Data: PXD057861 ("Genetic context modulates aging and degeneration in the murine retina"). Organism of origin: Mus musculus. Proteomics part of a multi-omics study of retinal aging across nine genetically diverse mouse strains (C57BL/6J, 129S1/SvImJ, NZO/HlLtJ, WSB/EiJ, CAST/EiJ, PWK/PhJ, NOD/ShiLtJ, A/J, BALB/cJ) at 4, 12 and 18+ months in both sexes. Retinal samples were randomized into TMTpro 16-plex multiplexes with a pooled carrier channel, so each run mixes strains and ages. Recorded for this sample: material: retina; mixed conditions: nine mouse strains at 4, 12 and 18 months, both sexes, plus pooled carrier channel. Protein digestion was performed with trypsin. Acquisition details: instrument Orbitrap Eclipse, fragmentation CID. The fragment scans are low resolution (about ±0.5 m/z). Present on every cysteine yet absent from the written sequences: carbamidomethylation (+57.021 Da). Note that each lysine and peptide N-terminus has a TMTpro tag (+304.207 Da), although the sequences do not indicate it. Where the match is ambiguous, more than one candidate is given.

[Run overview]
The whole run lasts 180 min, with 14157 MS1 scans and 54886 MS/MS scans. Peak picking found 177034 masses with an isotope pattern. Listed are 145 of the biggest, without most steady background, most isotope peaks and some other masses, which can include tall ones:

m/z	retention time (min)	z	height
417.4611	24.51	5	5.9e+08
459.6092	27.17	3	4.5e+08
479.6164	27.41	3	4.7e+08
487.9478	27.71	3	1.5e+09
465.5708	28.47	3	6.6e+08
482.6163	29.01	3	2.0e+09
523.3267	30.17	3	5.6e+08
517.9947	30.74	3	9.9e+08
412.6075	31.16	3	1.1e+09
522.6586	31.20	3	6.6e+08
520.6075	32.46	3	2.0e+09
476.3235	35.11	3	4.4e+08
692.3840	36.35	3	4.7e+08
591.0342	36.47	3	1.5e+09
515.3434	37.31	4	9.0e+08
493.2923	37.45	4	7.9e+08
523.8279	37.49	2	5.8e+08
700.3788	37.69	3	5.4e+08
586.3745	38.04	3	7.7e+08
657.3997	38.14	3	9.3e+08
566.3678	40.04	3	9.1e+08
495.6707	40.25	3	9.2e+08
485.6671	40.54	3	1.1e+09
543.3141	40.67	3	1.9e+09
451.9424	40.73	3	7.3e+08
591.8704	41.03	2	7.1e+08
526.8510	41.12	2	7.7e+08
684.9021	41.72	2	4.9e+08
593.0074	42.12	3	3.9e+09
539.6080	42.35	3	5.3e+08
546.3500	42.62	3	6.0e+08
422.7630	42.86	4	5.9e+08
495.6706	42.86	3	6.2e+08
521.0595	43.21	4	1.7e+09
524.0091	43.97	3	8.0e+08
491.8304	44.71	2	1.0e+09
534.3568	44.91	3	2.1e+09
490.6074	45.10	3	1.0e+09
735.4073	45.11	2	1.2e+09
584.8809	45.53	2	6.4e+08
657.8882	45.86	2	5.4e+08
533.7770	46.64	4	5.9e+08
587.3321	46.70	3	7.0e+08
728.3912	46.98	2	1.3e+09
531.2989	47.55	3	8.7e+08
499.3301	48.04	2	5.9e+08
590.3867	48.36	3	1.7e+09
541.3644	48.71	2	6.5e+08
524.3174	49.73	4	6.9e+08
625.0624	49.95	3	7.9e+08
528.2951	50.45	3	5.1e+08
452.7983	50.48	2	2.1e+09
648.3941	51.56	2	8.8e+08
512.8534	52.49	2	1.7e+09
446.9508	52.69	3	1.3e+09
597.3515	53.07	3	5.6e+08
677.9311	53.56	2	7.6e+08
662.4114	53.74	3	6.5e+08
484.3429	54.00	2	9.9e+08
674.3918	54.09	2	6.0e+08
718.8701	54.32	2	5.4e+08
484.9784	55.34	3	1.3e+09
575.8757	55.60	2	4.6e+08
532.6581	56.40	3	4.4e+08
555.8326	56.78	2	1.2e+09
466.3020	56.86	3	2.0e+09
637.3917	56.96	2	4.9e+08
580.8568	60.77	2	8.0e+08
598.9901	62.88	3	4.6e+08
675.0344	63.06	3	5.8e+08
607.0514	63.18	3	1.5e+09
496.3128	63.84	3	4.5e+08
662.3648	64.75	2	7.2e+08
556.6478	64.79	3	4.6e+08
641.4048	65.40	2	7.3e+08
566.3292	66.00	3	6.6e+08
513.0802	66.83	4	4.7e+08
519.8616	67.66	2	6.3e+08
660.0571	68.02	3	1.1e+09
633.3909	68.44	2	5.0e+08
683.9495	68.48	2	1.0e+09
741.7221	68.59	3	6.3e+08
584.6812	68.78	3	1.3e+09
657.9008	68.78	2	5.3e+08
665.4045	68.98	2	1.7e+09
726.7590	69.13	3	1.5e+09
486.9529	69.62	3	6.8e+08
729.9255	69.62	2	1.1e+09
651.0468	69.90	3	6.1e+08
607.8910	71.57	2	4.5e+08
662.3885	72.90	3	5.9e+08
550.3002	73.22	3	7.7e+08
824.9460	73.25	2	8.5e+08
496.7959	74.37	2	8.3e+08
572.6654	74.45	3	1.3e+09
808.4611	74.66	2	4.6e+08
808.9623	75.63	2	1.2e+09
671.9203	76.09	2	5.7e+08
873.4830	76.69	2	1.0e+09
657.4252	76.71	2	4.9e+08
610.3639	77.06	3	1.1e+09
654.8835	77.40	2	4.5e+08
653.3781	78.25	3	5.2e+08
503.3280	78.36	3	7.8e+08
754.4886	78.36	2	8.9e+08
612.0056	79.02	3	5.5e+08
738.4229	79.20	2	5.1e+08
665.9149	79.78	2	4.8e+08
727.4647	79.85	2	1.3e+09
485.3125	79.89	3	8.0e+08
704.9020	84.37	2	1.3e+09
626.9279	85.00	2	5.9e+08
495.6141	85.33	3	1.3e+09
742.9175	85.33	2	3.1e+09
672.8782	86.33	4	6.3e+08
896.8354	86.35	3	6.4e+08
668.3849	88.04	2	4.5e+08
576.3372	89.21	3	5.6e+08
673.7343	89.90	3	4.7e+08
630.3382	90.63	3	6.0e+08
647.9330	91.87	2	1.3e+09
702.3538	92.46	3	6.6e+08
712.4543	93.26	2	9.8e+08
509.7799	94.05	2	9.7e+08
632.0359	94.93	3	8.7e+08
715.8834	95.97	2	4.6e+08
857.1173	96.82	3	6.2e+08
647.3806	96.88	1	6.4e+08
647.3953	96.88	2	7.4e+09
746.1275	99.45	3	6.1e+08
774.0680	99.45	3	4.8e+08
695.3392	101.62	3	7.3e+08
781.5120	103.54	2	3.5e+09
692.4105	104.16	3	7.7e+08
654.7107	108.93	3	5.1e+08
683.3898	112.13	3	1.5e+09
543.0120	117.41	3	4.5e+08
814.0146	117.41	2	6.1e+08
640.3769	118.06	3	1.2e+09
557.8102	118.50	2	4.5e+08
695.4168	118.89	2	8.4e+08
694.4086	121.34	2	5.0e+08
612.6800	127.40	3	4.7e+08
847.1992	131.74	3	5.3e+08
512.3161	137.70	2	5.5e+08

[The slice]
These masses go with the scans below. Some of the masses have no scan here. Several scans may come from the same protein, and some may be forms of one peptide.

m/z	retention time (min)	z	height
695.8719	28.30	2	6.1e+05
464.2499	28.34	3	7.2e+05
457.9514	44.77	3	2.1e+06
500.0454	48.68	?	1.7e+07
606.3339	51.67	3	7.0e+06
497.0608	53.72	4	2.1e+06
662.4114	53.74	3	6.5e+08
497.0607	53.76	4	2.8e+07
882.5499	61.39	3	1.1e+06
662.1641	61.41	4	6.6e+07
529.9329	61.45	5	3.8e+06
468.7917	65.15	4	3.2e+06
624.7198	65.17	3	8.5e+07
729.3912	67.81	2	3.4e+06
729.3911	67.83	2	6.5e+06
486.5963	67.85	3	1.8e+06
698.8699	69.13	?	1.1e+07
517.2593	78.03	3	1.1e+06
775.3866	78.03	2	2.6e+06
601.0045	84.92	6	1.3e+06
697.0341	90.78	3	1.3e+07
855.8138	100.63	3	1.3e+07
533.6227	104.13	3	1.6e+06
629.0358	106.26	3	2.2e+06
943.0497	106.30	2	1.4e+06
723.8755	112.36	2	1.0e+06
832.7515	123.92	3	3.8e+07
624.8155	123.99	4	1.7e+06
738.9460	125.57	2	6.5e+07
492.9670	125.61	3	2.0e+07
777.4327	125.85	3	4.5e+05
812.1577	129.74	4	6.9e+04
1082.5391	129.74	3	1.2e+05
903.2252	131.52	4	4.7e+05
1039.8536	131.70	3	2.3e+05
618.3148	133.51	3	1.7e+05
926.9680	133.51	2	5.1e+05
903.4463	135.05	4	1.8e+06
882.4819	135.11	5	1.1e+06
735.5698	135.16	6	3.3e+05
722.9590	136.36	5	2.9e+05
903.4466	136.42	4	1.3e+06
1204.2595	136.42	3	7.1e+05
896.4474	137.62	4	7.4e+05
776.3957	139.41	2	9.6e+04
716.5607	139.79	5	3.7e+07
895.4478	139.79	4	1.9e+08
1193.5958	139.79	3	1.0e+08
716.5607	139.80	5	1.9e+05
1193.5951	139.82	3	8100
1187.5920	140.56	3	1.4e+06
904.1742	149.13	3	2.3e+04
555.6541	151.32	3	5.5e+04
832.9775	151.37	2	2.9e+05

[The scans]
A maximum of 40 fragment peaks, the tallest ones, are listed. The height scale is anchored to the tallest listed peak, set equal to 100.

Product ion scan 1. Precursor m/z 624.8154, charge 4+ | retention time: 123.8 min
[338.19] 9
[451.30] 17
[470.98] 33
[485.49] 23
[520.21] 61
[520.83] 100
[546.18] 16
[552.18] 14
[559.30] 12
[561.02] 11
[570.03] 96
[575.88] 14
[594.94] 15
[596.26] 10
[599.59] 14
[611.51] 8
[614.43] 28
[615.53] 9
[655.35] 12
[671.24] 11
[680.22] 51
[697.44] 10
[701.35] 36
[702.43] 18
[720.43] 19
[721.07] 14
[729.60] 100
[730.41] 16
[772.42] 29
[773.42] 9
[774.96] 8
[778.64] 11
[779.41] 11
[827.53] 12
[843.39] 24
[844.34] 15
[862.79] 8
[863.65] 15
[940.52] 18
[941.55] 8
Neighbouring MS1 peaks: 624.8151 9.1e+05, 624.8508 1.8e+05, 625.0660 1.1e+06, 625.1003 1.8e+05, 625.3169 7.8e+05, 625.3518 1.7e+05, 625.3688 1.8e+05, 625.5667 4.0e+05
Labelled peaks: 338.19 is y2+, 470.98 is b6++, 570.03 is b8++, 594.94 is y10++, 596.26 is b3+ or y4-H2O+, 614.43 is y4+, 615.53 is y4+ 13C, 680.22 is y12++, 697.44 is b4+, 701.35 is y5+, 702.43 is y5+ 13C, 720.43 is b11++ or y13-H2O++, 729.60 is y13++, 772.42 is y6+, 773.42 is y6+ 13C, 827.53 is b13++, 843.39 is y7+, 844.34 is y7+ 13C, 940.52 is b6+, 941.55 is b6+ 13C
Suggested sequence: AGYTDQVVIGMDVAASEFYR [firm]

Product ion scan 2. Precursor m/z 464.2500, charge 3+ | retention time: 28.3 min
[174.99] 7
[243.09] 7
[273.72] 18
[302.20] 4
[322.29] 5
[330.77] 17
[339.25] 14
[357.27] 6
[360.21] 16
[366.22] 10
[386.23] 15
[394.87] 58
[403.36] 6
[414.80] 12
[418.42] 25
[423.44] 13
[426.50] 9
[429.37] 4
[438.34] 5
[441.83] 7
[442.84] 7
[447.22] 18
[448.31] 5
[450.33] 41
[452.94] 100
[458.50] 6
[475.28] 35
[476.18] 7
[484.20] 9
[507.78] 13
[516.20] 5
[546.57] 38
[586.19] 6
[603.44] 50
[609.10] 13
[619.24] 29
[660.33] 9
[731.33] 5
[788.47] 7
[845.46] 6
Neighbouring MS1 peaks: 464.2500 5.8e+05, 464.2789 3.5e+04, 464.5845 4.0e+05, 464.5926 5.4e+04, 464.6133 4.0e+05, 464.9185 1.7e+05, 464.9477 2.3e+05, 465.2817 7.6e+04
Labelled peaks: 273.72 is b2++, 302.20 is y5++, 330.77 is b3++, 360.21 is y3+, 366.22 is y6++, 394.87 is b4++, 418.42 is b1+, 423.44 is y7++, 475.28 is y4+, 476.18 is y4+ 13C, 546.57 is b2+, 603.44 is y5+, 609.10 is b8++, 660.33 is b3+, 731.33 is y6+, 788.47 is b4+, 845.46 is y7+
Suggested sequence: LQNQQN[Deamidated]GQR [firm]

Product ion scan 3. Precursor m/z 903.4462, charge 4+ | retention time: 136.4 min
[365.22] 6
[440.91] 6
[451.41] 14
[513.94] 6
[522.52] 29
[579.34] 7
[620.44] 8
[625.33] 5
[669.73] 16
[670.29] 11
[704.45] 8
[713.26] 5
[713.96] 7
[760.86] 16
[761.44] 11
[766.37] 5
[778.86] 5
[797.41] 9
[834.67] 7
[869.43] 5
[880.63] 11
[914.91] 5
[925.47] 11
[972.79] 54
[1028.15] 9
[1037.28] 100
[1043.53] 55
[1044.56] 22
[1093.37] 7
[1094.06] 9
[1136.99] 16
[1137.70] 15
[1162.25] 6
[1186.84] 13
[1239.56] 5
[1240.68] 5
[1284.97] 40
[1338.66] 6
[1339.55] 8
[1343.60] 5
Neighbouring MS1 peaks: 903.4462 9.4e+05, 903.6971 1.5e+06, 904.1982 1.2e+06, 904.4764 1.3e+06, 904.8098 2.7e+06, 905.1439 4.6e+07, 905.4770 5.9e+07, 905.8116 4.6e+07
Labelled peaks: 451.41 is y1+, 522.52 is b6++, 579.34 is y2+, 620.44 is b3-H2O+ or b8++, 766.37 is b4+, 797.41 is y3+, 834.67 is b12++, 880.63 is b5+, 914.91 is y12++, 925.47 is y5+, 972.79 is y13++, 1028.15 is y14-H2O++, 1037.28 is y14++, 1043.53 is b6+, 1044.56 is b6+ 13C, 1136.99 is y16++, 1186.84 is y17++, 1239.56 is b8+, 1284.97 is y19++, 1338.66 is b9+, 1343.60 is b20++
Suggested sequence: SFVQNYPVVSIEDPFDQDDWGAW[Dioxidation]QK [good]

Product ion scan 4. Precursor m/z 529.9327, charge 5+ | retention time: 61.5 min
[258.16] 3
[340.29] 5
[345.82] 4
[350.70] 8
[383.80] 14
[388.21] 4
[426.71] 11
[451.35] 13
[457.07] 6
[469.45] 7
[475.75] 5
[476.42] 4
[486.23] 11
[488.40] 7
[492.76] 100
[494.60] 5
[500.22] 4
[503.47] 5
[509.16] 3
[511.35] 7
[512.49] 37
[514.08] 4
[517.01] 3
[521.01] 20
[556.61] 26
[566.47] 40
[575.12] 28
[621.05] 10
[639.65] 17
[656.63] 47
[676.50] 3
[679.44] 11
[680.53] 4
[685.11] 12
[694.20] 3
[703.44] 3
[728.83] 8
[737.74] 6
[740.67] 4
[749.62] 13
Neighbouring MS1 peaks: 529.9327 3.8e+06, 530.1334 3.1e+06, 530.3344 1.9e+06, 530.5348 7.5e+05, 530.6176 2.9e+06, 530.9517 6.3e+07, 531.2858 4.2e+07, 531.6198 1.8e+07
Labelled peaks: 451.35 is y1+, 556.61 is y4++, 566.47 is y2+, 575.12 is b5++, 621.05 is y5++, 639.65 is b6++, 656.63 is b9+++, 679.44 is y3+, 680.53 is y3+ 13C, 685.11 is y6++, 737.74 is b1+, 749.62 is y7++
Suggested sequence: KVNVVEQEKIDK [firm]

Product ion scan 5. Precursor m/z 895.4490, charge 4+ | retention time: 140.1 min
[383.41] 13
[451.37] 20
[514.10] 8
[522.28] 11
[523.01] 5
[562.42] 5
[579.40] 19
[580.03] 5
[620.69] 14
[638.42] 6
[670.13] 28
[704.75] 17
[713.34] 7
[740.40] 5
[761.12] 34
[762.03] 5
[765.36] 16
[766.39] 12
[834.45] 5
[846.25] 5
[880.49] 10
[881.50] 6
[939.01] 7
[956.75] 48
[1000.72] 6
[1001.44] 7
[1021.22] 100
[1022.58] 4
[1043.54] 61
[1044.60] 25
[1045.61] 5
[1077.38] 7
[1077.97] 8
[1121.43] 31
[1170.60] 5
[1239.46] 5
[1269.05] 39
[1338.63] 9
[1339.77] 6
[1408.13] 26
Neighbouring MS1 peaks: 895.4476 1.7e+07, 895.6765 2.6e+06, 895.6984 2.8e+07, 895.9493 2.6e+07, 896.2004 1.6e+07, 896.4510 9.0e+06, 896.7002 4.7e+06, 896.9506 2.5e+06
Compared with scan 3, this peptide measures about 31.99 Da lighter. Recurring here: scan 3's b5+, b6+, b9+, b12++, y1+ and y2+. Shifted by that mass, divided by the ion's charge: that scan's y3+ to 765.36, y13++ to 956.75, y14++ to 1021.22, y16++ to 1121.43, y17++ to 1170.60.
Labelled peaks: 383.41 is y3++, 451.37 is y1+, 522.28 is b6++ or b2-NH3+, 562.42 is y2-NH3+, 579.40 is y2+, 638.42 is b3+, 670.13 is b9++, 713.34 is b10++, 765.36 is y3+, 834.45 is b12++, 880.49 is b5+, 881.50 is b5+ 13C, 956.75 is y13++, 1021.22 is y14++, 1043.54 is b6+, 1044.60 is b6+ 13C, 1077.97 is y15++, 1121.43 is y16++, 1170.60 is y17++, 1269.05 is y19++, 1338.63 is b9+, 1339.77 is b9+ 13C, 1408.13 is b22++
Suggested sequence: SFVQNYPVVSIEDPFDQDDWGAWQK [firm]

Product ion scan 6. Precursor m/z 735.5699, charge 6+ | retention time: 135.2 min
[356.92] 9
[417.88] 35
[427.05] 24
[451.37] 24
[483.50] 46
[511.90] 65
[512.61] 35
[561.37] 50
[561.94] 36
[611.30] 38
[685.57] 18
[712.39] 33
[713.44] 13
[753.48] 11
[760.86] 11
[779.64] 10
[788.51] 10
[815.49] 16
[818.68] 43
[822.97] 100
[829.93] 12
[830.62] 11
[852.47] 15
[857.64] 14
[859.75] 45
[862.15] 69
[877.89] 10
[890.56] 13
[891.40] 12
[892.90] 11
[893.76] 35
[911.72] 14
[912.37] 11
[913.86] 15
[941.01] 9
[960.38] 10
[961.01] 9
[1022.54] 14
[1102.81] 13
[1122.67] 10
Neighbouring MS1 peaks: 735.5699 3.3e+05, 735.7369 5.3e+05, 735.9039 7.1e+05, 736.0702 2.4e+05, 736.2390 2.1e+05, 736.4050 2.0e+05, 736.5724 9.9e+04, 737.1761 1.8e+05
Labelled peaks: 356.92 is y3++, 451.37 is y1+, 511.90 is b7++, 611.30 is y2+, 685.57 is y9++, 712.39 is y3+, 713.44 is y3+ 13C, 753.48 is b4+, 815.49 is y11++, 852.47 is b5+, 890.56 is b11++, 1022.54 is b7+, 1102.81 is y17++, 1122.67 is b16-H2O++
Suggested sequence: AYLTVLGVPEKPQISGFSSPVMEGDLMQLTCK [good]

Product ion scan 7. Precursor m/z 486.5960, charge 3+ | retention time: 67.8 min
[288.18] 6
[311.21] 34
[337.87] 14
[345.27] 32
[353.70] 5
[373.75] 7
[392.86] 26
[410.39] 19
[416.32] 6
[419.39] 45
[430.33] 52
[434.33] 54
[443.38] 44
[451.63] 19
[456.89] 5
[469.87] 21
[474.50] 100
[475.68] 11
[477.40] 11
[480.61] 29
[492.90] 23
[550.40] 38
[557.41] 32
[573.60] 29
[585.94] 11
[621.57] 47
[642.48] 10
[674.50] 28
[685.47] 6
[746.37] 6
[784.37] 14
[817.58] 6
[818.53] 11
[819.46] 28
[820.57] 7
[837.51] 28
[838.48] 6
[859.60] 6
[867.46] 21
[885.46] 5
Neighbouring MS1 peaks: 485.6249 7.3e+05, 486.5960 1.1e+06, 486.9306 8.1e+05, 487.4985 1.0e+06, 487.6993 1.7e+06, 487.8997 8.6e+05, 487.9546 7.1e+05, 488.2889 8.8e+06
Labelled peaks: 288.18 is y2+, 337.87 is y6++, 345.27 is y3+, 392.86 is b4++, 410.39 is y7-H2O++, 419.39 is b1+ or y7++, 434.33 is b5-H2O++, 443.38 is b5++, 474.50 is y4+, 475.68 is y4+ 13C, 492.90 is b6++, 550.40 is b2+, 557.41 is b7++, 573.60 is y5+, 585.94 is b8++, 621.57 is b3+, 642.48 is b9++, 674.50 is y6+, 784.37 is b4+, 837.51 is y7+, 838.48 is y7+ 13C, 867.46 is b5-H2O+, 885.46 is b5+
Suggested sequence: NMAYTVEGIR [firm]

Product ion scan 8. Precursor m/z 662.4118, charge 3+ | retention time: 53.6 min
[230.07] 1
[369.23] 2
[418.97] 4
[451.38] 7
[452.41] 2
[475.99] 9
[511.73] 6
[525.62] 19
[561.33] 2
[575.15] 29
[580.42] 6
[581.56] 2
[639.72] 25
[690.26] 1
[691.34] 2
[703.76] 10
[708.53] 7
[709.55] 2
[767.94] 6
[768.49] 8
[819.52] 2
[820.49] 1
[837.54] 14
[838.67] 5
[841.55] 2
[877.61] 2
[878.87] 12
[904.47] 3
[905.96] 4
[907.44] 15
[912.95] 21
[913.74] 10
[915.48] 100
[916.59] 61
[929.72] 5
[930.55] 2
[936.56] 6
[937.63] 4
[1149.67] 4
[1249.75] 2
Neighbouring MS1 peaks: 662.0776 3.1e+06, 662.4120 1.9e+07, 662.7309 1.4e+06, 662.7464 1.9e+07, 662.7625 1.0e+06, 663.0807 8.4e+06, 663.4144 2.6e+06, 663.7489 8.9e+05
Against scan 4, this peptide measures about 660.41 Da lighter. Shared peaks include scan 4's b5++, b6++ and y1+.
Labelled peaks: 369.23 is b1++, 418.97 is b2++, 451.38 is y1+, 452.41 is y1+ 13C, 475.99 is b3++, 525.62 is b4++, 575.15 is b5++, 580.42 is y2+, 581.56 is y2+ 13C, 639.72 is b6++, 703.76 is b7++, 708.53 is y3+, 767.94 is b8++, 837.54 is y4+, 838.67 is y4+ 13C, 936.56 is y5+, 937.63 is y5+ 13C, 1149.67 is y7+
Suggested sequence: KVNVVEQEK [firm]

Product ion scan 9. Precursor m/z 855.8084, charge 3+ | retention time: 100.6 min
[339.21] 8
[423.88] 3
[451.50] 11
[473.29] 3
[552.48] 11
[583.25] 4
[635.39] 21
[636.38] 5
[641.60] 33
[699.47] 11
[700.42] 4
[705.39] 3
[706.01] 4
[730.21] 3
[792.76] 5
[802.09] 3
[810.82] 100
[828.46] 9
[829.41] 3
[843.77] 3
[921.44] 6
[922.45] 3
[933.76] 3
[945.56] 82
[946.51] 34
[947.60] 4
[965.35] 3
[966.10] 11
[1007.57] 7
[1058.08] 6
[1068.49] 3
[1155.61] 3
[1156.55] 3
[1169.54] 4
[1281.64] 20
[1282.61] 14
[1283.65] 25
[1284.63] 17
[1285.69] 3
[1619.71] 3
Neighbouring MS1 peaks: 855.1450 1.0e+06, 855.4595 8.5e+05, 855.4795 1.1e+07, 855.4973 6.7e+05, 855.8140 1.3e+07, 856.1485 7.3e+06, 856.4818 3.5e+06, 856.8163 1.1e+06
Labelled peaks: 451.50 is y1+, 552.48 is y2+, 635.39 is b4+, 636.38 is b4+ 13C, 641.60 is y8++, 699.47 is y3+, 700.42 is y3+ 13C, 706.01 is y9++, 802.09 is y11-H2O++, 810.82 is y11++, 828.46 is y4+, 829.41 is y4+ 13C, 945.56 is b8+, 946.51 is b8+ 13C, 966.10 is y15++, 1007.57 is b17++, 1058.08 is b18++, 1155.61 is b10+, 1281.64 is y8+, 1282.61 is y8+ 13C
Suggested sequence: TSAAPGGVPLQ[Deamidated]PQDLEFTK [tentative] or TSAAPGGVPLQPQ[Deamidated]DLEFTK [tentative]
Same sequence; the site is what is uncertain.

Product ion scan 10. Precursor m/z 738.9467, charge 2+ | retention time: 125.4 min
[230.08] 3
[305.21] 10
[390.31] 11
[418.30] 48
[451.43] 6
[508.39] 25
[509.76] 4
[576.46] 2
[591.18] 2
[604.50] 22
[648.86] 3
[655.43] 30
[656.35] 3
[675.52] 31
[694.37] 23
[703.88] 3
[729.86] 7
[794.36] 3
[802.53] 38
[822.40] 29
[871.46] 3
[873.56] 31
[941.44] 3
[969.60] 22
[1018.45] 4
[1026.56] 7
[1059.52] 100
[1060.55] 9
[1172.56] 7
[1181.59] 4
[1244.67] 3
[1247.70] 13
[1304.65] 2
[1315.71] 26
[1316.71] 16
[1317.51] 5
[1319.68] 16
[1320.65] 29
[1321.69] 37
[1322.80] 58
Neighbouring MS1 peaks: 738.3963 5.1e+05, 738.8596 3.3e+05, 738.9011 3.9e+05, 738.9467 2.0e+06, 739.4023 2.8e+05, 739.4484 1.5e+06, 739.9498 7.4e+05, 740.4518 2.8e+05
Labelled peaks: 390.31 is a1+, 418.30 is b1+, 451.43 is y1+, 508.39 is y2+, 576.46 is a2+, 604.50 is b2+, 655.43 is y3+, 656.35 is y3+ 13C, 675.52 is b3+, 729.86 is p-H2O++, 802.53 is y4+, 822.40 is b4+, 873.56 is y5+, 969.60 is b5+, 1026.56 is b6+, 1059.52 is y6+, 1060.55 is y6+ 13C
Suggested sequence: IWAFFGK [firm]

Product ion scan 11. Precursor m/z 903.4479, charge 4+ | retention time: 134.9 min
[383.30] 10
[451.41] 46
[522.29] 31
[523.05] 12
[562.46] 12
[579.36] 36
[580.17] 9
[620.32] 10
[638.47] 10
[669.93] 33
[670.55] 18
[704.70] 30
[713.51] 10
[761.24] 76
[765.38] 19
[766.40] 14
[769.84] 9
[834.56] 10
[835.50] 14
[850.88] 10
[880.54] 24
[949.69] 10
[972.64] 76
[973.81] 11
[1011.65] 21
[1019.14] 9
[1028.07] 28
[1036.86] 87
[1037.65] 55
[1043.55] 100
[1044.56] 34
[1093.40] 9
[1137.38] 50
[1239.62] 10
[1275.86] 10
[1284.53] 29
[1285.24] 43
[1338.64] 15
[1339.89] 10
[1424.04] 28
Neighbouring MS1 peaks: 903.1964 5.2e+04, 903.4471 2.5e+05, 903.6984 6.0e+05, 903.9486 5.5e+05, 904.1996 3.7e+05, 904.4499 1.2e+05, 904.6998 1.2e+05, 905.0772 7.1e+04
Same precursor as scan 3. A modification may sit on another residue here, which would move the fragments between the two sites. Recurring here: that scan's b9+, b12++, y1+, y2+, y13++, y14++, y16++ and y19++.
Labelled peaks: 383.30 is y3++, 451.41 is y1+, 579.36 is y2+, 580.17 is y2+ 13C, 620.32 is b3-H2O+ or b8++, 638.47 is b3+, 669.93 is b9++, 713.51 is b10++, 765.38 is y3+, 834.56 is b12++, 880.54 is b5+, 972.64 is y13++, 1028.07 is y14-H2O++, 1036.86 is y14++, 1043.55 is b6+, 1044.56 is b6+ 13C, 1093.40 is y15++, 1137.38 is y16++, 1239.62 is b8+, 1284.53 is y19++, 1338.64 is b9+, 1424.04 is b22++
Suggested sequence: SFVQNYPVVSIEDPFDQDDW[Dioxidation]GAWQK [fair]

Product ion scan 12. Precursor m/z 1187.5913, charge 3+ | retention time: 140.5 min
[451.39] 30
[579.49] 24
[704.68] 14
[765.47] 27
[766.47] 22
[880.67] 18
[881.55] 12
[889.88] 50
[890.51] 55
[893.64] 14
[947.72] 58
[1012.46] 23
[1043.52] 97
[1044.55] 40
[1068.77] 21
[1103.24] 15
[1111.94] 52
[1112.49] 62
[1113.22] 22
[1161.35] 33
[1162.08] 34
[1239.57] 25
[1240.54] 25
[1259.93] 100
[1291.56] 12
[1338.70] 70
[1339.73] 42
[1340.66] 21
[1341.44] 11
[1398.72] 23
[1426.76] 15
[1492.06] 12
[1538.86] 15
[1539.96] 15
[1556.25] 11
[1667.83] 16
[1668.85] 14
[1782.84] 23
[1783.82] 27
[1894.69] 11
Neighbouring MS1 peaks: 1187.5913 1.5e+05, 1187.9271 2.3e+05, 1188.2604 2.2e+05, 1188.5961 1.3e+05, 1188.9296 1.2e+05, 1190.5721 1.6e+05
Labelled peaks: 451.39 is y1+, 579.49 is y2+, 765.47 is y3+, 880.67 is b5+, 881.55 is b5+ 13C, 889.88 is y12++, 893.64 is y5+, 947.72 is y13++, 1043.52 is b6+, 1044.55 is b6+ 13C, 1068.77 is y15++, 1103.24 is y16-H2O++, 1112.49 is y16++, 1161.35 is y17++, 1239.57 is b8+, 1259.93 is y19++, 1291.56 is y8+, 1338.70 is b9+, 1339.73 is b9+ 13C, 1492.06 is b23++, 1538.86 is b11+, 1539.96 is b11+ 13C, 1667.83 is b12+, 1668.85 is b12+ 13C, 1782.84 is b13+, 1783.82 is b13+ 13C
Suggested sequence: SFVQNYPVVSIEDPFDQD[Dehydrated]DWGAWQK [tentative] or SFVQNYPVVSIEDPFDQDD[Dehydrated]WGAWQK [tentative] or SFVQNYPVVSIEDPFD[Dehydrated]QDDWGAWQK [speculative]
Same sequence; the site is what is uncertain.

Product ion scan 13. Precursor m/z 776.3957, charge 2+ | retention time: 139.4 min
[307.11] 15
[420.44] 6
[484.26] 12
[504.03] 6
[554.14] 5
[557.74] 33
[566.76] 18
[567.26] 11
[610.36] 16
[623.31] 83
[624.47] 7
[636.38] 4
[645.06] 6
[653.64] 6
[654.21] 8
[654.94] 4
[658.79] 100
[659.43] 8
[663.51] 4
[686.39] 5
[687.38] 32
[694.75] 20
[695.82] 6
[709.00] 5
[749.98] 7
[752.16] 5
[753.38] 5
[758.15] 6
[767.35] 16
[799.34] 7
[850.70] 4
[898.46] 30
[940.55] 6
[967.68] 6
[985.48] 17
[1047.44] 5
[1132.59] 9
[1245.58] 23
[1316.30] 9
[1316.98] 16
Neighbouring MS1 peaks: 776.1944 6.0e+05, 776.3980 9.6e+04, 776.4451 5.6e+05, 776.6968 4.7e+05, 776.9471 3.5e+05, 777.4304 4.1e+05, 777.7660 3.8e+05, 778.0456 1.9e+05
Labelled peaks: 307.11 is y3+, 567.26 is y5+, 636.38 is b3+, 654.21 is y6+, 767.35 is p-H2O++, 799.34 is b4+, 898.46 is b5+, 985.48 is b6+, 1132.59 is b7+, 1245.58 is b8+
Suggested sequence: SPFYVSFLAGC [firm]

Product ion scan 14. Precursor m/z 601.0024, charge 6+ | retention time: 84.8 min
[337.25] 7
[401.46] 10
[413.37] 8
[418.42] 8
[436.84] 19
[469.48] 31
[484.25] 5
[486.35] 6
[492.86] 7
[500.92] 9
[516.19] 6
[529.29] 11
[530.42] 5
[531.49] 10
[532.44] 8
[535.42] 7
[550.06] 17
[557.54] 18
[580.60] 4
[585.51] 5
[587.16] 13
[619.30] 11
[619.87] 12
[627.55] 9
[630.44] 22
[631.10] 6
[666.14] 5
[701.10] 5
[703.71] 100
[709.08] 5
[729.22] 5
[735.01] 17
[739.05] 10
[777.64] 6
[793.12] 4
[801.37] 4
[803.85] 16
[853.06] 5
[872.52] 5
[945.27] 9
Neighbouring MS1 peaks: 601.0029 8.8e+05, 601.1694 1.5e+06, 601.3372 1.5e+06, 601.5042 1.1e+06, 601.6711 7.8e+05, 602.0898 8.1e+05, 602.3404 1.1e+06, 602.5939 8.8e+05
Labelled peaks: 401.46 is b5++, 418.42 is b1+, 500.92 is b7++, 531.49 is b2+, 557.54 is b8++, 619.30 is y11++, 630.44 is y18+++, 703.71 is y13++, 735.01 is y22+++, 739.05 is y14++, 853.06 is y16++, 872.52 is b6+, 945.27 is y18++
Suggested sequence: ILAAQAQLSAQGGAQPSVEAPAPPRPTATQLTR [good]

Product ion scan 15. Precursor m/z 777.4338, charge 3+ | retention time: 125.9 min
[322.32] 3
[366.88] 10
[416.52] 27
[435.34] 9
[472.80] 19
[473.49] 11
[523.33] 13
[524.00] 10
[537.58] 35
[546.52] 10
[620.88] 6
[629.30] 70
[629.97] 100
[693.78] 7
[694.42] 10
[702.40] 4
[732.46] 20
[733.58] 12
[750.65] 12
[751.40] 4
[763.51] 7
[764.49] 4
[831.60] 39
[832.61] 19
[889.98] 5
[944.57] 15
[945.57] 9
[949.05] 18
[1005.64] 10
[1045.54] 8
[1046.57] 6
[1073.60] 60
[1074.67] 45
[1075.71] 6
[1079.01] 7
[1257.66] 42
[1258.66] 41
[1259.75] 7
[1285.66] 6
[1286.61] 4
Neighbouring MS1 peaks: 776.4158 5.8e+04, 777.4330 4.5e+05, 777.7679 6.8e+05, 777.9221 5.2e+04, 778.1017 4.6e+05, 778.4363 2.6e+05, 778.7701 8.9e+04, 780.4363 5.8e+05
Labelled peaks: 322.32 is y2+, 366.88 is b3++, 416.52 is b4++, 435.34 is y3+, 472.80 is b5++, 523.33 is y10++, 537.58 is b6++, 546.52 is b2+, 629.30 is y12++, 693.78 is y13++, 732.46 is b3+, 750.65 is y14++, 763.51 is y7+, 764.49 is y7+ 13C, 831.60 is b4+, 832.61 is b4+ 13C, 889.98 is b14-H2O++, 944.57 is b5+, 945.57 is b5+ 13C, 1045.54 is y10+, 1046.57 is y10+ 13C, 1073.60 is b6+, 1074.67 is b6+ 13C, 1257.66 is y12+, 1258.66 is y12+ 13C, 1285.66 is b8+, 1286.61 is b8+ 13C
Suggested sequence: QIWVLEPDPGQGTAVLFR [firm]

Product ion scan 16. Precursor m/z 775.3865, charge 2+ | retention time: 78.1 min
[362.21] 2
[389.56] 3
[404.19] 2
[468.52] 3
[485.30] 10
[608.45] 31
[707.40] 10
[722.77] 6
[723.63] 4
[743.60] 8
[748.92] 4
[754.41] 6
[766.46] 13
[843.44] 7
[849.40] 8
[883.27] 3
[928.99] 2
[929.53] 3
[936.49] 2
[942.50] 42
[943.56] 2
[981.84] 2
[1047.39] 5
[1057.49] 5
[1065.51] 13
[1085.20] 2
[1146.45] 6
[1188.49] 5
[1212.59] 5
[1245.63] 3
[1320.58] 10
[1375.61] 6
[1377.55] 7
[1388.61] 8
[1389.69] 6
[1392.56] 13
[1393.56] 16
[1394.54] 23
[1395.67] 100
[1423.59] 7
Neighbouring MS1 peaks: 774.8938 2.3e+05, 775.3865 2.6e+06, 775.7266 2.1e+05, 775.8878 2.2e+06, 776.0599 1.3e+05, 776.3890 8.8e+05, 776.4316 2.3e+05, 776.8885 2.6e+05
Labelled peaks: 362.21 is b1+, 485.30 is y3+, 608.45 is b3+, 707.40 is b4+, 754.41 is y6-H2O+, 766.46 is p-H2O++, 843.44 is y7+, 849.40 is b6+, 936.49 is b7+, 942.50 is y8+, 943.56 is y8+ 13C, 1047.39 is b8-H2O+, 1057.49 is y9+, 1065.51 is b8+, 1188.49 is y10+, 1212.59 is b9+, 1375.61 is b10+
Suggested sequence: GMDVAASEFYR [firm]

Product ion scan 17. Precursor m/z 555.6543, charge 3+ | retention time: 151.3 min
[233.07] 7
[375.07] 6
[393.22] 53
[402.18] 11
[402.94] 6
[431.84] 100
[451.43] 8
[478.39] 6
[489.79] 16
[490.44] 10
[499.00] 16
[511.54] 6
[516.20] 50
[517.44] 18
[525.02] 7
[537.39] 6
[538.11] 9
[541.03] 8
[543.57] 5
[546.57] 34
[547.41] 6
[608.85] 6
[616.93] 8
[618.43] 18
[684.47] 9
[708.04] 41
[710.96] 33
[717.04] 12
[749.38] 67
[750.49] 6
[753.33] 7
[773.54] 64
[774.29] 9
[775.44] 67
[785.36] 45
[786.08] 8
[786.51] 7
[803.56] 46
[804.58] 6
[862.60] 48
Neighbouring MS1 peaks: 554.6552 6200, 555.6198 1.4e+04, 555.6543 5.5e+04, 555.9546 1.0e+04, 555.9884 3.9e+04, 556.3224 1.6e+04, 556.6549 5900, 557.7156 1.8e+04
Labelled peaks: 616.93 is b9++, 618.43 is b3+, 708.04 is b11-H2O++, 717.04 is b11++, 749.38 is b4+, 750.49 is b4+ 13C, 773.54 is b12++, 803.56 is y8+, 804.58 is y8+ 13C, 862.60 is b5+
Suggested sequence: LAEMLPSVSSILT [good]

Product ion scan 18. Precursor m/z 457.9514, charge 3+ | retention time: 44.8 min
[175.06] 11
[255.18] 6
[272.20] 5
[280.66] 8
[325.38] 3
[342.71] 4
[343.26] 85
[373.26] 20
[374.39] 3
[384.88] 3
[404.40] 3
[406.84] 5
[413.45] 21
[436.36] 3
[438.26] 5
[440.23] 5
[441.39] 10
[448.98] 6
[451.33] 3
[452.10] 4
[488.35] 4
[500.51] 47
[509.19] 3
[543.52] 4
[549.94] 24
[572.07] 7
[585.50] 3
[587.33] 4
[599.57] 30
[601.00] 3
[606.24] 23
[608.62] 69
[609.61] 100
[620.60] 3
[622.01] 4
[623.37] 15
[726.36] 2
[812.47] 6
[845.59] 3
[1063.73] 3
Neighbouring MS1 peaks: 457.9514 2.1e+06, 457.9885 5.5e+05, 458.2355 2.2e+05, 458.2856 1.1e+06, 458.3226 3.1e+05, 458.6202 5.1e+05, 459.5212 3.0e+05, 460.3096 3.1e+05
Labelled peaks: 175.06 is y1+, 280.66 is b2++, 373.26 is y3+, 374.39 is y3+ 13C, 404.40 is b1+, 406.84 is y8++, 488.35 is y4+, 500.51 is b7++, 549.94 is b8++, 587.33 is y5+, 599.57 is b9++, 812.47 is y8+
Suggested sequence: VRPGAVDVVR [firm]

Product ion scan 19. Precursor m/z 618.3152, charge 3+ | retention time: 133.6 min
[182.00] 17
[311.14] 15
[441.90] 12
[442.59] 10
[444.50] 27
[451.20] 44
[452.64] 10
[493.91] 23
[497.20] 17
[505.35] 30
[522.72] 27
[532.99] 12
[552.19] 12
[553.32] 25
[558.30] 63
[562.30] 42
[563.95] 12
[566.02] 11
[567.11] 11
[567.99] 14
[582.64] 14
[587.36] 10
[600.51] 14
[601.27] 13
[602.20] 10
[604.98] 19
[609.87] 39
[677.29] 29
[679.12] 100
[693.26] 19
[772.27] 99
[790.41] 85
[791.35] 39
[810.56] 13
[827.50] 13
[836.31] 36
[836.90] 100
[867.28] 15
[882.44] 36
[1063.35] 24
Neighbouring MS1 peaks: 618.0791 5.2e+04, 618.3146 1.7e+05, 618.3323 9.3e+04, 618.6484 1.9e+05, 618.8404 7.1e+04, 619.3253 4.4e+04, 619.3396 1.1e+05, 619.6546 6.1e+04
Labelled peaks: 182.00 is y1+, 311.14 is y2+, 493.91 is b7++, 497.20 is y3+, 522.72 is b8++, 562.30 is b3+, 677.29 is b4+, 679.12 is b11++, 772.27 is b12++ or b5-H2O+, 790.41 is b5+, 791.35 is b5+ 13C, 827.50 is b13-H2O++, 836.90 is b13++, 867.28 is y7+, 1063.35 is y9+
Suggested sequence: ADADLPVGEALWEY [firm]

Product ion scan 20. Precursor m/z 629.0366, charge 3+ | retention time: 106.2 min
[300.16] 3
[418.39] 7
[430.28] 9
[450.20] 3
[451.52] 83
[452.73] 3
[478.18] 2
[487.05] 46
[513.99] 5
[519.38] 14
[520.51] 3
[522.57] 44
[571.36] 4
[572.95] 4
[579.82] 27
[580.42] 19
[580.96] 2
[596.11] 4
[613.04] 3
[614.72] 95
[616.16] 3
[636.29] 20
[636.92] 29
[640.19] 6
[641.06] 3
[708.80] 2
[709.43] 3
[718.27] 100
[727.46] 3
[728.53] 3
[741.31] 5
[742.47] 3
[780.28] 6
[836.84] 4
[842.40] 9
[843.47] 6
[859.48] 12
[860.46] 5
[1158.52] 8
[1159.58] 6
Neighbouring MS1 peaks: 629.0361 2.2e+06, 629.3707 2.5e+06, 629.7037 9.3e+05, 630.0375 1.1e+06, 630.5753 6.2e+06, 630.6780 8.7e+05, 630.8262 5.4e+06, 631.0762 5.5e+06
Labelled peaks: 418.39 is b1+, 430.28 is b5++, 451.52 is y1+, 487.05 is b6++, 519.38 is b2+, 520.51 is b2+ 13C, 522.57 is b7++, 579.82 is b8++, 614.72 is y2+, 636.29 is b9++, 718.27 is b10++, 727.46 is y3+, 842.40 is y4+, 843.47 is y4+ 13C, 859.48 is b5+, 860.46 is b5+ 13C, 1158.52 is b8+, 1159.58 is b8+ 13C
Suggested sequence: ITPDQLADLYK [firm]

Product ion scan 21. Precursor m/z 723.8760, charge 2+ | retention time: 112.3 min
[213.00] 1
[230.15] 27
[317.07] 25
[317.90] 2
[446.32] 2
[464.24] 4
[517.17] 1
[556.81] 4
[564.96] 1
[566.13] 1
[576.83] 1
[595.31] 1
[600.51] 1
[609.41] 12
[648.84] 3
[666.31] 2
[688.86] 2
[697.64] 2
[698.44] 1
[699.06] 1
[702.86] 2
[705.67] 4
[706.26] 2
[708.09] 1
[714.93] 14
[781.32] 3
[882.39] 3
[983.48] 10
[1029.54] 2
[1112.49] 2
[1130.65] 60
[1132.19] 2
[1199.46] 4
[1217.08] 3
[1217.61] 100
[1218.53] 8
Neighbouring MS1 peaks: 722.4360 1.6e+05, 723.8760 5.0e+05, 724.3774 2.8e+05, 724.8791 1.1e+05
Labelled peaks: 230.15 is y2+, 317.07 is y3+, 446.32 is y4-H2O+, 464.24 is y4+, 714.93 is p-H2O++, 882.39 is b5+, 983.48 is b6+, 1029.54 is y9+, 1112.49 is b7-H2O+, 1130.65 is b7+, 1199.46 is b8-H2O+, 1217.61 is b8+, 1218.53 is b8+ 13C
Suggested sequence: LTFDTTFSPN [firm]

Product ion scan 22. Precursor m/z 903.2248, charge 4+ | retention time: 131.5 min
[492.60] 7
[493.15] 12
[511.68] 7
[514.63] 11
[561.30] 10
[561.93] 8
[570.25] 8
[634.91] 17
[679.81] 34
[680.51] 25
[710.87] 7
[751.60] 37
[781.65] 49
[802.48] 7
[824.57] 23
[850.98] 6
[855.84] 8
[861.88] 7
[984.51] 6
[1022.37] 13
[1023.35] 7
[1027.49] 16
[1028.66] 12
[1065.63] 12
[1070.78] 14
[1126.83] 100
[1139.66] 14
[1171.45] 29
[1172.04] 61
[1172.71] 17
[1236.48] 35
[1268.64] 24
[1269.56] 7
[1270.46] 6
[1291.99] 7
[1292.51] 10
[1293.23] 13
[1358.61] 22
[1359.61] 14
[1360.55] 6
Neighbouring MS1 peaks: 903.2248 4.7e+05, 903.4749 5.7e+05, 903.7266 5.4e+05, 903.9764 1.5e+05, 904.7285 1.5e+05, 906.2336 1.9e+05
Labelled peaks: 514.63 is y9++, 570.25 is b7++, 634.91 is b8++, 679.81 is y12++, 710.87 is y16+++, 781.65 is y18+++, 824.57 is y19+++, 1022.37 is b6-H2O+, 1023.35 is b6-H2O+ 13C, 1027.49 is y9+, 1028.66 is y9+ 13C, 1065.63 is y16++, 1126.83 is b14++, 1139.66 is b7+, 1172.04 is y18++, 1236.48 is y19++, 1268.64 is b8+, 1269.56 is b8+ 13C, 1292.51 is b17++, 1358.61 is y12+, 1359.61 is y12+ 13C
Suggested sequence: YLWDASVEPDPEKIPSFPPDLGFPER [tentative]

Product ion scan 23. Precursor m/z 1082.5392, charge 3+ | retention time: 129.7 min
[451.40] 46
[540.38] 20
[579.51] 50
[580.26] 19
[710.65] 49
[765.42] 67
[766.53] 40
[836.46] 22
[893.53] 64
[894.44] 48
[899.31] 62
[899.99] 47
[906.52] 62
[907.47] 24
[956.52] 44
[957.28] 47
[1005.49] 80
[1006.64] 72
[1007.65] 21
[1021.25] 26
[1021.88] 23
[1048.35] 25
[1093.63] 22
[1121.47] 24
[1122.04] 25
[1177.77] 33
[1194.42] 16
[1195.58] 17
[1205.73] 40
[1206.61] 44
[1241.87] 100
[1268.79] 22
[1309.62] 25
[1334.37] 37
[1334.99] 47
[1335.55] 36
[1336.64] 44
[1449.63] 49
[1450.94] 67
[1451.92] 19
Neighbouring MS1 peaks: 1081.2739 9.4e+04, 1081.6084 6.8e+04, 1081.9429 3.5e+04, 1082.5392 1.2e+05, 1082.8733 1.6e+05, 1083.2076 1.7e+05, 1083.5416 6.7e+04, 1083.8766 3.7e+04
Against scan 5, this peptide measures about 333.17 Da lighter. Recurring here: scan 5's y1+, y2+, y3+, y13++, y14++, y16++ and y19++. Shifted by that mass: scan 5's b9+ to 1005.49 (b6+ here).
Labelled peaks: 451.40 is y1+, 540.38 is y6++, 579.51 is y2+, 765.42 is y3+, 766.53 is y3+ 13C, 836.46 is y4+, 893.53 is y5+, 899.31 is y12++, 906.52 is b5+, 907.47 is b5+ 13C, 956.52 is y13++, 1005.49 is b6+, 1021.25 is y14++, 1121.47 is y16++, 1194.42 is y7+, 1205.73 is b8+ or b18++, 1268.79 is y19++, 1309.62 is y8+, 1334.37 is b20++, 1449.63 is b10+
Suggested sequence: QNYPVVSIEDPFDQDDWGAWQK [firm]

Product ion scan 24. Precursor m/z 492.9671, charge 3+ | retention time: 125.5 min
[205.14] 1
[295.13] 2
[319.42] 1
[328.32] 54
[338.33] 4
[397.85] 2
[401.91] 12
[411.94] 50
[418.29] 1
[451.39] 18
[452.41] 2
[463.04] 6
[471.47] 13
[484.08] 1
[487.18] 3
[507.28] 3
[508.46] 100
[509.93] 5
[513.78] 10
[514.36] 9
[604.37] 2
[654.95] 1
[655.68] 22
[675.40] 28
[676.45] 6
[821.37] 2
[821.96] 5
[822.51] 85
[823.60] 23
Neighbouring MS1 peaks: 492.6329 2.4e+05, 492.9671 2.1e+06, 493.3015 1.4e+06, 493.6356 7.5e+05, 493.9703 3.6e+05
Same neutral mass as scan 10, in a different charge state and at about the same time. The peaks in common include scan 10's b3+, b4+, y1+, y2+ and y3+.
Labelled peaks: 328.32 is y3++, 338.33 is b3++, 401.91 is y4++, 411.94 is b4++, 451.39 is y1+, 452.41 is y1+ 13C, 487.18 is p-H2O+++, 508.46 is y2+, 513.78 is b6++, 655.68 is y3+, 675.40 is b3+, 676.45 is b3+ 13C, 822.51 is b4+, 823.60 is b4+ 13C
Suggested sequence: IWAFFGK [firm]

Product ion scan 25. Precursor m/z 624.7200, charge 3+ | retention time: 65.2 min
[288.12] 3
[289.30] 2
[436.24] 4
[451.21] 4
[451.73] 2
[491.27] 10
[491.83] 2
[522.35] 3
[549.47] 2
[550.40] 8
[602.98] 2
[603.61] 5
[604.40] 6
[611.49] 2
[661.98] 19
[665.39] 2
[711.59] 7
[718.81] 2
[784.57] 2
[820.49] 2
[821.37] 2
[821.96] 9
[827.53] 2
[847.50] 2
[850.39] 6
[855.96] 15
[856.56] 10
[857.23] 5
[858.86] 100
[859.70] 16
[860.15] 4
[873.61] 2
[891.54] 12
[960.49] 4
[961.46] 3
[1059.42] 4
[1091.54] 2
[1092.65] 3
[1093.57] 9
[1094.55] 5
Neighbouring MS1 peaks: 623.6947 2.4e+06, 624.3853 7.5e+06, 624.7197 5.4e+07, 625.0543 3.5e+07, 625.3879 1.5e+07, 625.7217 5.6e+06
Labelled peaks: 436.24 is b1+, 451.21 is y1+, 491.27 is b3++, 549.47 is b2+, 550.40 is y2+, 604.40 is b5++, 661.98 is b6++, 665.39 is y3+, 711.59 is b7++, 718.81 is y7++, 891.54 is y5+
Suggested sequence: MIKPEDVK [firm]

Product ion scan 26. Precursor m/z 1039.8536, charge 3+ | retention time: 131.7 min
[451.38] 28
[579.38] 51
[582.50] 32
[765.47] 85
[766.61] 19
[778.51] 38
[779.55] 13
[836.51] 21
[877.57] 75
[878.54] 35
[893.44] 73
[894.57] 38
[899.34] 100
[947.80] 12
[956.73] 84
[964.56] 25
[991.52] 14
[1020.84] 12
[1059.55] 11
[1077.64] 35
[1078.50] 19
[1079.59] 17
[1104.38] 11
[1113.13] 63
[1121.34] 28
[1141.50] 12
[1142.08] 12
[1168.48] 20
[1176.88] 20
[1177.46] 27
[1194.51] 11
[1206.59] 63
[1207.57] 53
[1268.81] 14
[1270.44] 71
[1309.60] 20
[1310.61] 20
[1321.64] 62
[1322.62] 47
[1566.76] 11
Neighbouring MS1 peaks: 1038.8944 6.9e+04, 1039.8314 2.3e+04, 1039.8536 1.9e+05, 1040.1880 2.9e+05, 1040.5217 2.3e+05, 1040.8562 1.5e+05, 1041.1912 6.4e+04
Compared with scan 23, the neutral mass is about 128.06 Da lighter. The peaks in common include that scan's y5+, y7+, y8+, y12++, y13++, y14++, y16++ and y19++. Shifted by that mass, divided by the ion's charge: that scan's b5+ to 778.51 (b4+ here), b6+ to 877.57 (b5+ here), b10+ to 1321.64 (b9+ here), b20++ to 1270.44 (b19++ here).
Labelled peaks: 451.38 is y1+, 579.38 is y2+, 765.47 is y3+, 766.61 is y3+ 13C, 778.51 is b4+, 779.55 is b4+ 13C, 836.51 is y4+, 877.57 is b5+, 878.54 is b5+ 13C, 893.44 is y5+, 894.57 is y5+ 13C, 899.34 is y12++, 956.73 is y13++, 964.56 is b6+, 1020.84 is y14++, 1059.55 is b7-H2O+, 1077.64 is b7+ or y15++, 1079.59 is y6+, 1113.13 is b16++, 1121.34 is y16++, 1141.50 is b17++, 1176.88 is b18++, 1194.51 is y7+, 1206.59 is b8+, 1207.57 is b8+ 13C, 1268.81 is y19++, 1270.44 is b19++, 1309.60 is y8+, 1310.61 is y8+ 13C, 1321.64 is b9+, 1322.62 is b9+ 13C
Suggested sequence: NYPVVSIEDPFDQDDWGAWQK [firm]

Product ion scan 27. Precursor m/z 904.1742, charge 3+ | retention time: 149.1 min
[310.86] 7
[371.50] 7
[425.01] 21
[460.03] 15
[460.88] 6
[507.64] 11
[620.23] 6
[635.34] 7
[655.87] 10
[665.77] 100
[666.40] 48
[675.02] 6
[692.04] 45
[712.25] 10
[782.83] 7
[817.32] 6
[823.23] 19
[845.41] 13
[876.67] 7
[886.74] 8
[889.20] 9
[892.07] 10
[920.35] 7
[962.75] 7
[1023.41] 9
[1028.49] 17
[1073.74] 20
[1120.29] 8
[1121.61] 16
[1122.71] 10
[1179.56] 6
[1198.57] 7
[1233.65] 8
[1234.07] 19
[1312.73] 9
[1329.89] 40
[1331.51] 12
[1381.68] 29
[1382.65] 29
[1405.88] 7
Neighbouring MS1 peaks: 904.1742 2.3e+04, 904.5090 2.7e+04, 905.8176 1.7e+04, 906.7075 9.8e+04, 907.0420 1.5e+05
Labelled peaks: 310.86 is b3++, 425.01 is b5++, 620.23 is b3+, 665.77 is y9++, 845.41 is b13++, 1121.61 is b8+, 1122.71 is b8+ 13C, 1234.07 is b17++, 1312.73 is y9-NH3+, 1329.89 is y9+, 1381.68 is b10+, 1382.65 is b10+ 13C
Suggested sequence: DSLDLASDFLPPIKETDLL [good]

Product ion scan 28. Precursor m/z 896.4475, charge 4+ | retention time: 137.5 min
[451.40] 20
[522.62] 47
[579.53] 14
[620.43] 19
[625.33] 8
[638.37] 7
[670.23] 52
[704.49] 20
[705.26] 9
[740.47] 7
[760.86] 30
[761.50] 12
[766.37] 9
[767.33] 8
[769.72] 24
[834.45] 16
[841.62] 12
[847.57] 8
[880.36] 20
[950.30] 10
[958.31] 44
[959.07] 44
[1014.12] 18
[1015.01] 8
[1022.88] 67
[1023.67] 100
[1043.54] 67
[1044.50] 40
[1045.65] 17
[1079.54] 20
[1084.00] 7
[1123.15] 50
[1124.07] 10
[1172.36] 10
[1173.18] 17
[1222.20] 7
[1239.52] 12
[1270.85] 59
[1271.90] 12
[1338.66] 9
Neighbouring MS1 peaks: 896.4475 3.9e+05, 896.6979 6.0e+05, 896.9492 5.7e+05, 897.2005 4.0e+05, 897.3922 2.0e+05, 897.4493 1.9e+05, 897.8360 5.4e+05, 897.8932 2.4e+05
Compared with scan 5, the neutral mass is about 3.99 Da heavier. Shared peaks include that scan's b3+, b6+, b9+, b12++, y1+ and y2+. Moved by the same mass, divided by the ion's charge: that scan's y13++ to 958.31, y14++ to 1022.88, y15++ to 1079.54, y16++ to 1123.15, y17++ to 1172.36.
Labelled peaks: 451.40 is y1+, 579.53 is y2+, 620.43 is b3-H2O+ or b8++, 638.37 is b3+, 766.37 is b4+, 834.45 is b12++, 958.31 is y13++, 1014.12 is b15++ or y14-H2O++, 1022.88 is y14++, 1043.54 is b6+, 1044.50 is b6+ 13C, 1079.54 is y15++, 1123.15 is y16++, 1172.36 is y17++, 1222.20 is y18++, 1239.52 is b8+, 1270.85 is y19++, 1338.66 is b9+
Suggested sequence: SFVQNYPVVSIEDPFDQDDWGAW[Trp->Kynurenin]QK [fair] or SFVQNYPVVSIEDPFDQDDW[Trp->Kynurenin]GAWQK [speculative]
Same sequence; the site is what is uncertain.

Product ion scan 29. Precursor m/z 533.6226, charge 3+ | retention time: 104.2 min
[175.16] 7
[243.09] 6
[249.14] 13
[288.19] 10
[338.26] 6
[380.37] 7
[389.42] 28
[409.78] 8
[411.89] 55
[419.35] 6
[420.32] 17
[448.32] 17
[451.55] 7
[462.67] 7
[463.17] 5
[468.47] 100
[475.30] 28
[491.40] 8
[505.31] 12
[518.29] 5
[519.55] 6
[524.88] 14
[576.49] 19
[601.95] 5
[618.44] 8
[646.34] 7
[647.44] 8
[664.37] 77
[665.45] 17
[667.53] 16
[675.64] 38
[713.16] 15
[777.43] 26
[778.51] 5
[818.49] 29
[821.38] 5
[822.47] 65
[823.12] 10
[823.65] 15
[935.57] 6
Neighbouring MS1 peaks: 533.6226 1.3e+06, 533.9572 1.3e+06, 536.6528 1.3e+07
Labelled peaks: 175.16 is y1+, 288.19 is y2+, 338.26 is b4++, 380.37 is y6-H2O++, 389.42 is y6++, 411.89 is b5++, 448.32 is y3+, 462.67 is y7++, 468.47 is b6++, 491.40 is y8++, 505.31 is b2+, 518.29 is y4-NH3+, 576.49 is b8++, 618.44 is b3+, 646.34 is y5-H2O+, 647.44 is a4+ or b9-H2O++, 664.37 is y5+, 665.45 is y5+ 13C, 675.64 is b4+, 713.16 is b10++, 777.43 is y6+, 778.51 is y6+ 13C, 822.47 is b5+, 935.57 is b6+
Suggested sequence: AELGFLESCLR [firm]

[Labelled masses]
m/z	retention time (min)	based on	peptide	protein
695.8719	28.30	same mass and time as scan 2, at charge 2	LQNQQN[Deamidated]GQR	Slc25a22
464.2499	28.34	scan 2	LQNQQN[Deamidated]GQR	Slc25a22
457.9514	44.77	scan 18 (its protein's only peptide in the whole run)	VRPGAVDVVR	Pitpnm3 (rests on one peptide)
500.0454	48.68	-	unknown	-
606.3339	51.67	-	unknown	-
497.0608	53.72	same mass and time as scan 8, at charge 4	KVNVVEQEK	Eno1
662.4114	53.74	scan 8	KVNVVEQEK	Eno1
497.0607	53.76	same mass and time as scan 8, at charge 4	KVNVVEQEK	Eno1
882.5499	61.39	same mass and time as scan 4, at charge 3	KVNVVEQEKIDK	Eno1
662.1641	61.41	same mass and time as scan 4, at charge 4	KVNVVEQEKIDK	Eno1
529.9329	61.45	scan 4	KVNVVEQEKIDK	Eno1
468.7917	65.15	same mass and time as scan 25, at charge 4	MIKPEDVK	Rcvrn
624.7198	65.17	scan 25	MIKPEDVK	Rcvrn
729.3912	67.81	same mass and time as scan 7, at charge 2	NMAYTVEGIR	Uqcrc2
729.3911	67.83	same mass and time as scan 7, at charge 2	NMAYTVEGIR	Uqcrc2
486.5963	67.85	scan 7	NMAYTVEGIR	Uqcrc2
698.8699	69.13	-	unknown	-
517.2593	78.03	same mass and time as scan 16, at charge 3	GMDVAASEFYR	Eno1 (or a close relative)
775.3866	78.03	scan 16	GMDVAASEFYR	Eno1 (or a close relative)
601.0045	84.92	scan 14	ILAAQAQLSAQGGAQPSVEAPAPPRPTATQLTR	Slc25a22
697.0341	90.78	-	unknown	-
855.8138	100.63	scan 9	TSAAPGGVPLQ[Deamidated]PQDLEFTK (site uncertain)	Uqcrc2
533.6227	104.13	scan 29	AELGFLESCLR	Rabggta
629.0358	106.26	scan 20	ITPDQLADLYK	Eno1
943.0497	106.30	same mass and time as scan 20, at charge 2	ITPDQLADLYK	Eno1
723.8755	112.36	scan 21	LTFDTTFSPN	Vdac2
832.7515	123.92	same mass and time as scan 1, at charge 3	AGYTDQVVIGMDVAASEFYR	Eno1
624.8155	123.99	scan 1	AGYTDQVVIGMDVAASEFYR	Eno1
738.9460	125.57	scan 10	IWAFFGK	Rcvrn
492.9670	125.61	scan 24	IWAFFGK	Rcvrn
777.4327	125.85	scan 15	QIWVLEPDPGQGTAVLFR	Fscn2
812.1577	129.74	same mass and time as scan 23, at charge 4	QNYPVVSIEDPFDQDDWGAWQK	Eno1
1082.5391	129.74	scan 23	QNYPVVSIEDPFDQDDWGAWQK	Eno1
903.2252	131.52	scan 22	YLWDASVEPDPEKIPSFPPDLGFPER (uncertain)	Ndufb7, if the peptide is right
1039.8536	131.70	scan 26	NYPVVSIEDPFDQDDWGAWQK	Eno1
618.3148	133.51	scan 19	ADADLPVGEALWEY	Fscn2
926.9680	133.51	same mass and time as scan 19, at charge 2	ADADLPVGEALWEY	Fscn2
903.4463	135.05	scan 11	SFVQNYPVVSIEDPFDQDDW[Dioxidation]GAWQK (uncertain)	Eno1, if the peptide is right
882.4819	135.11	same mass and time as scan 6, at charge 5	AYLTVLGVPEKPQISGFSSPVMEGDLMQLTCK	Cadm2
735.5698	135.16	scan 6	AYLTVLGVPEKPQISGFSSPVMEGDLMQLTCK	Cadm2
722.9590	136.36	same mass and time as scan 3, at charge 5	SFVQNYPVVSIEDPFDQDDWGAW[Dioxidation]QK	Eno1
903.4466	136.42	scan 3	SFVQNYPVVSIEDPFDQDDWGAW[Dioxidation]QK	Eno1
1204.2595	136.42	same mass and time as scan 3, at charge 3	SFVQNYPVVSIEDPFDQDDWGAW[Dioxidation]QK	Eno1
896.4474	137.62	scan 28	SFVQNYPVVSIEDPFDQDDWGAW[Trp->Kynurenin]QK (site uncertain)	Eno1
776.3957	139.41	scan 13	SPFYVSFLAGC	Slc25a22
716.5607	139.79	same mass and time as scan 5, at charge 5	SFVQNYPVVSIEDPFDQDDWGAWQK	Eno1
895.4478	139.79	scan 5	SFVQNYPVVSIEDPFDQDDWGAWQK	Eno1
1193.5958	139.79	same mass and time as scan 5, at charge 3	SFVQNYPVVSIEDPFDQDDWGAWQK	Eno1
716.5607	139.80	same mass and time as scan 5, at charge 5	SFVQNYPVVSIEDPFDQDDWGAWQK	Eno1
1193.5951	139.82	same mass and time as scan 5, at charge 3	SFVQNYPVVSIEDPFDQDDWGAWQK	Eno1
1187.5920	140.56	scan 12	SFVQNYPVVSIEDPFDQD[Dehydrated]DWGAWQK (site uncertain)	Eno1
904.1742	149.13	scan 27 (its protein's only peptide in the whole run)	DSLDLASDFLPPIKETDLL	Aqp4 (rests on one peptide)
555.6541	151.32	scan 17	LAEMLPSVSSILT	Rabggta
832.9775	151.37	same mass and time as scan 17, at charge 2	LAEMLPSVSSILT	Rabggta

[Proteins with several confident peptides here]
- Scans 1, 3, 4, 5, 8, 12, 16, 20, 23, 26 and 28: 8 peptides of Alpha-enolase (Eno1, P17182). These scans cover residues 81-92, 234-253 and 271-306 of its 434 residues. 1 of the peptides could also come from a close relative. Scan 11 may belong here too.
- Scans 2, 13 and 14: 3 peptides of Mitochondrial glutamate carrier 1 (Slc25a22, Q9D6M3). These scans cover residues 36-44, 143-175 and 223-233 of its 323 residues.
- Scans 7 and 9: 2 peptides of Cytochrome b-c1 complex subunit 2, mitochondrial (Uqcrc2, Q9DB77). These scans cover residues 24-42 and 118-127 of its 453 residues.
- Scans 10, 24 and 25: 2 peptides of Recoverin (Rcvrn, P34057). These scans cover residues 132-139 and 155-161 of its 202 residues.
- Scans 15 and 19: 2 peptides of Fascin-2 (Fscn2, Q32M02). These scans cover residues 44-61 and 479-492 of its 492 residues.
- Scans 17 and 29: 2 peptides of Geranylgeranyl transferase type-2 subunit alpha (Rabggta, Q9JHK4). These scans cover residues 91-101 and 555-567 of its 567 residues.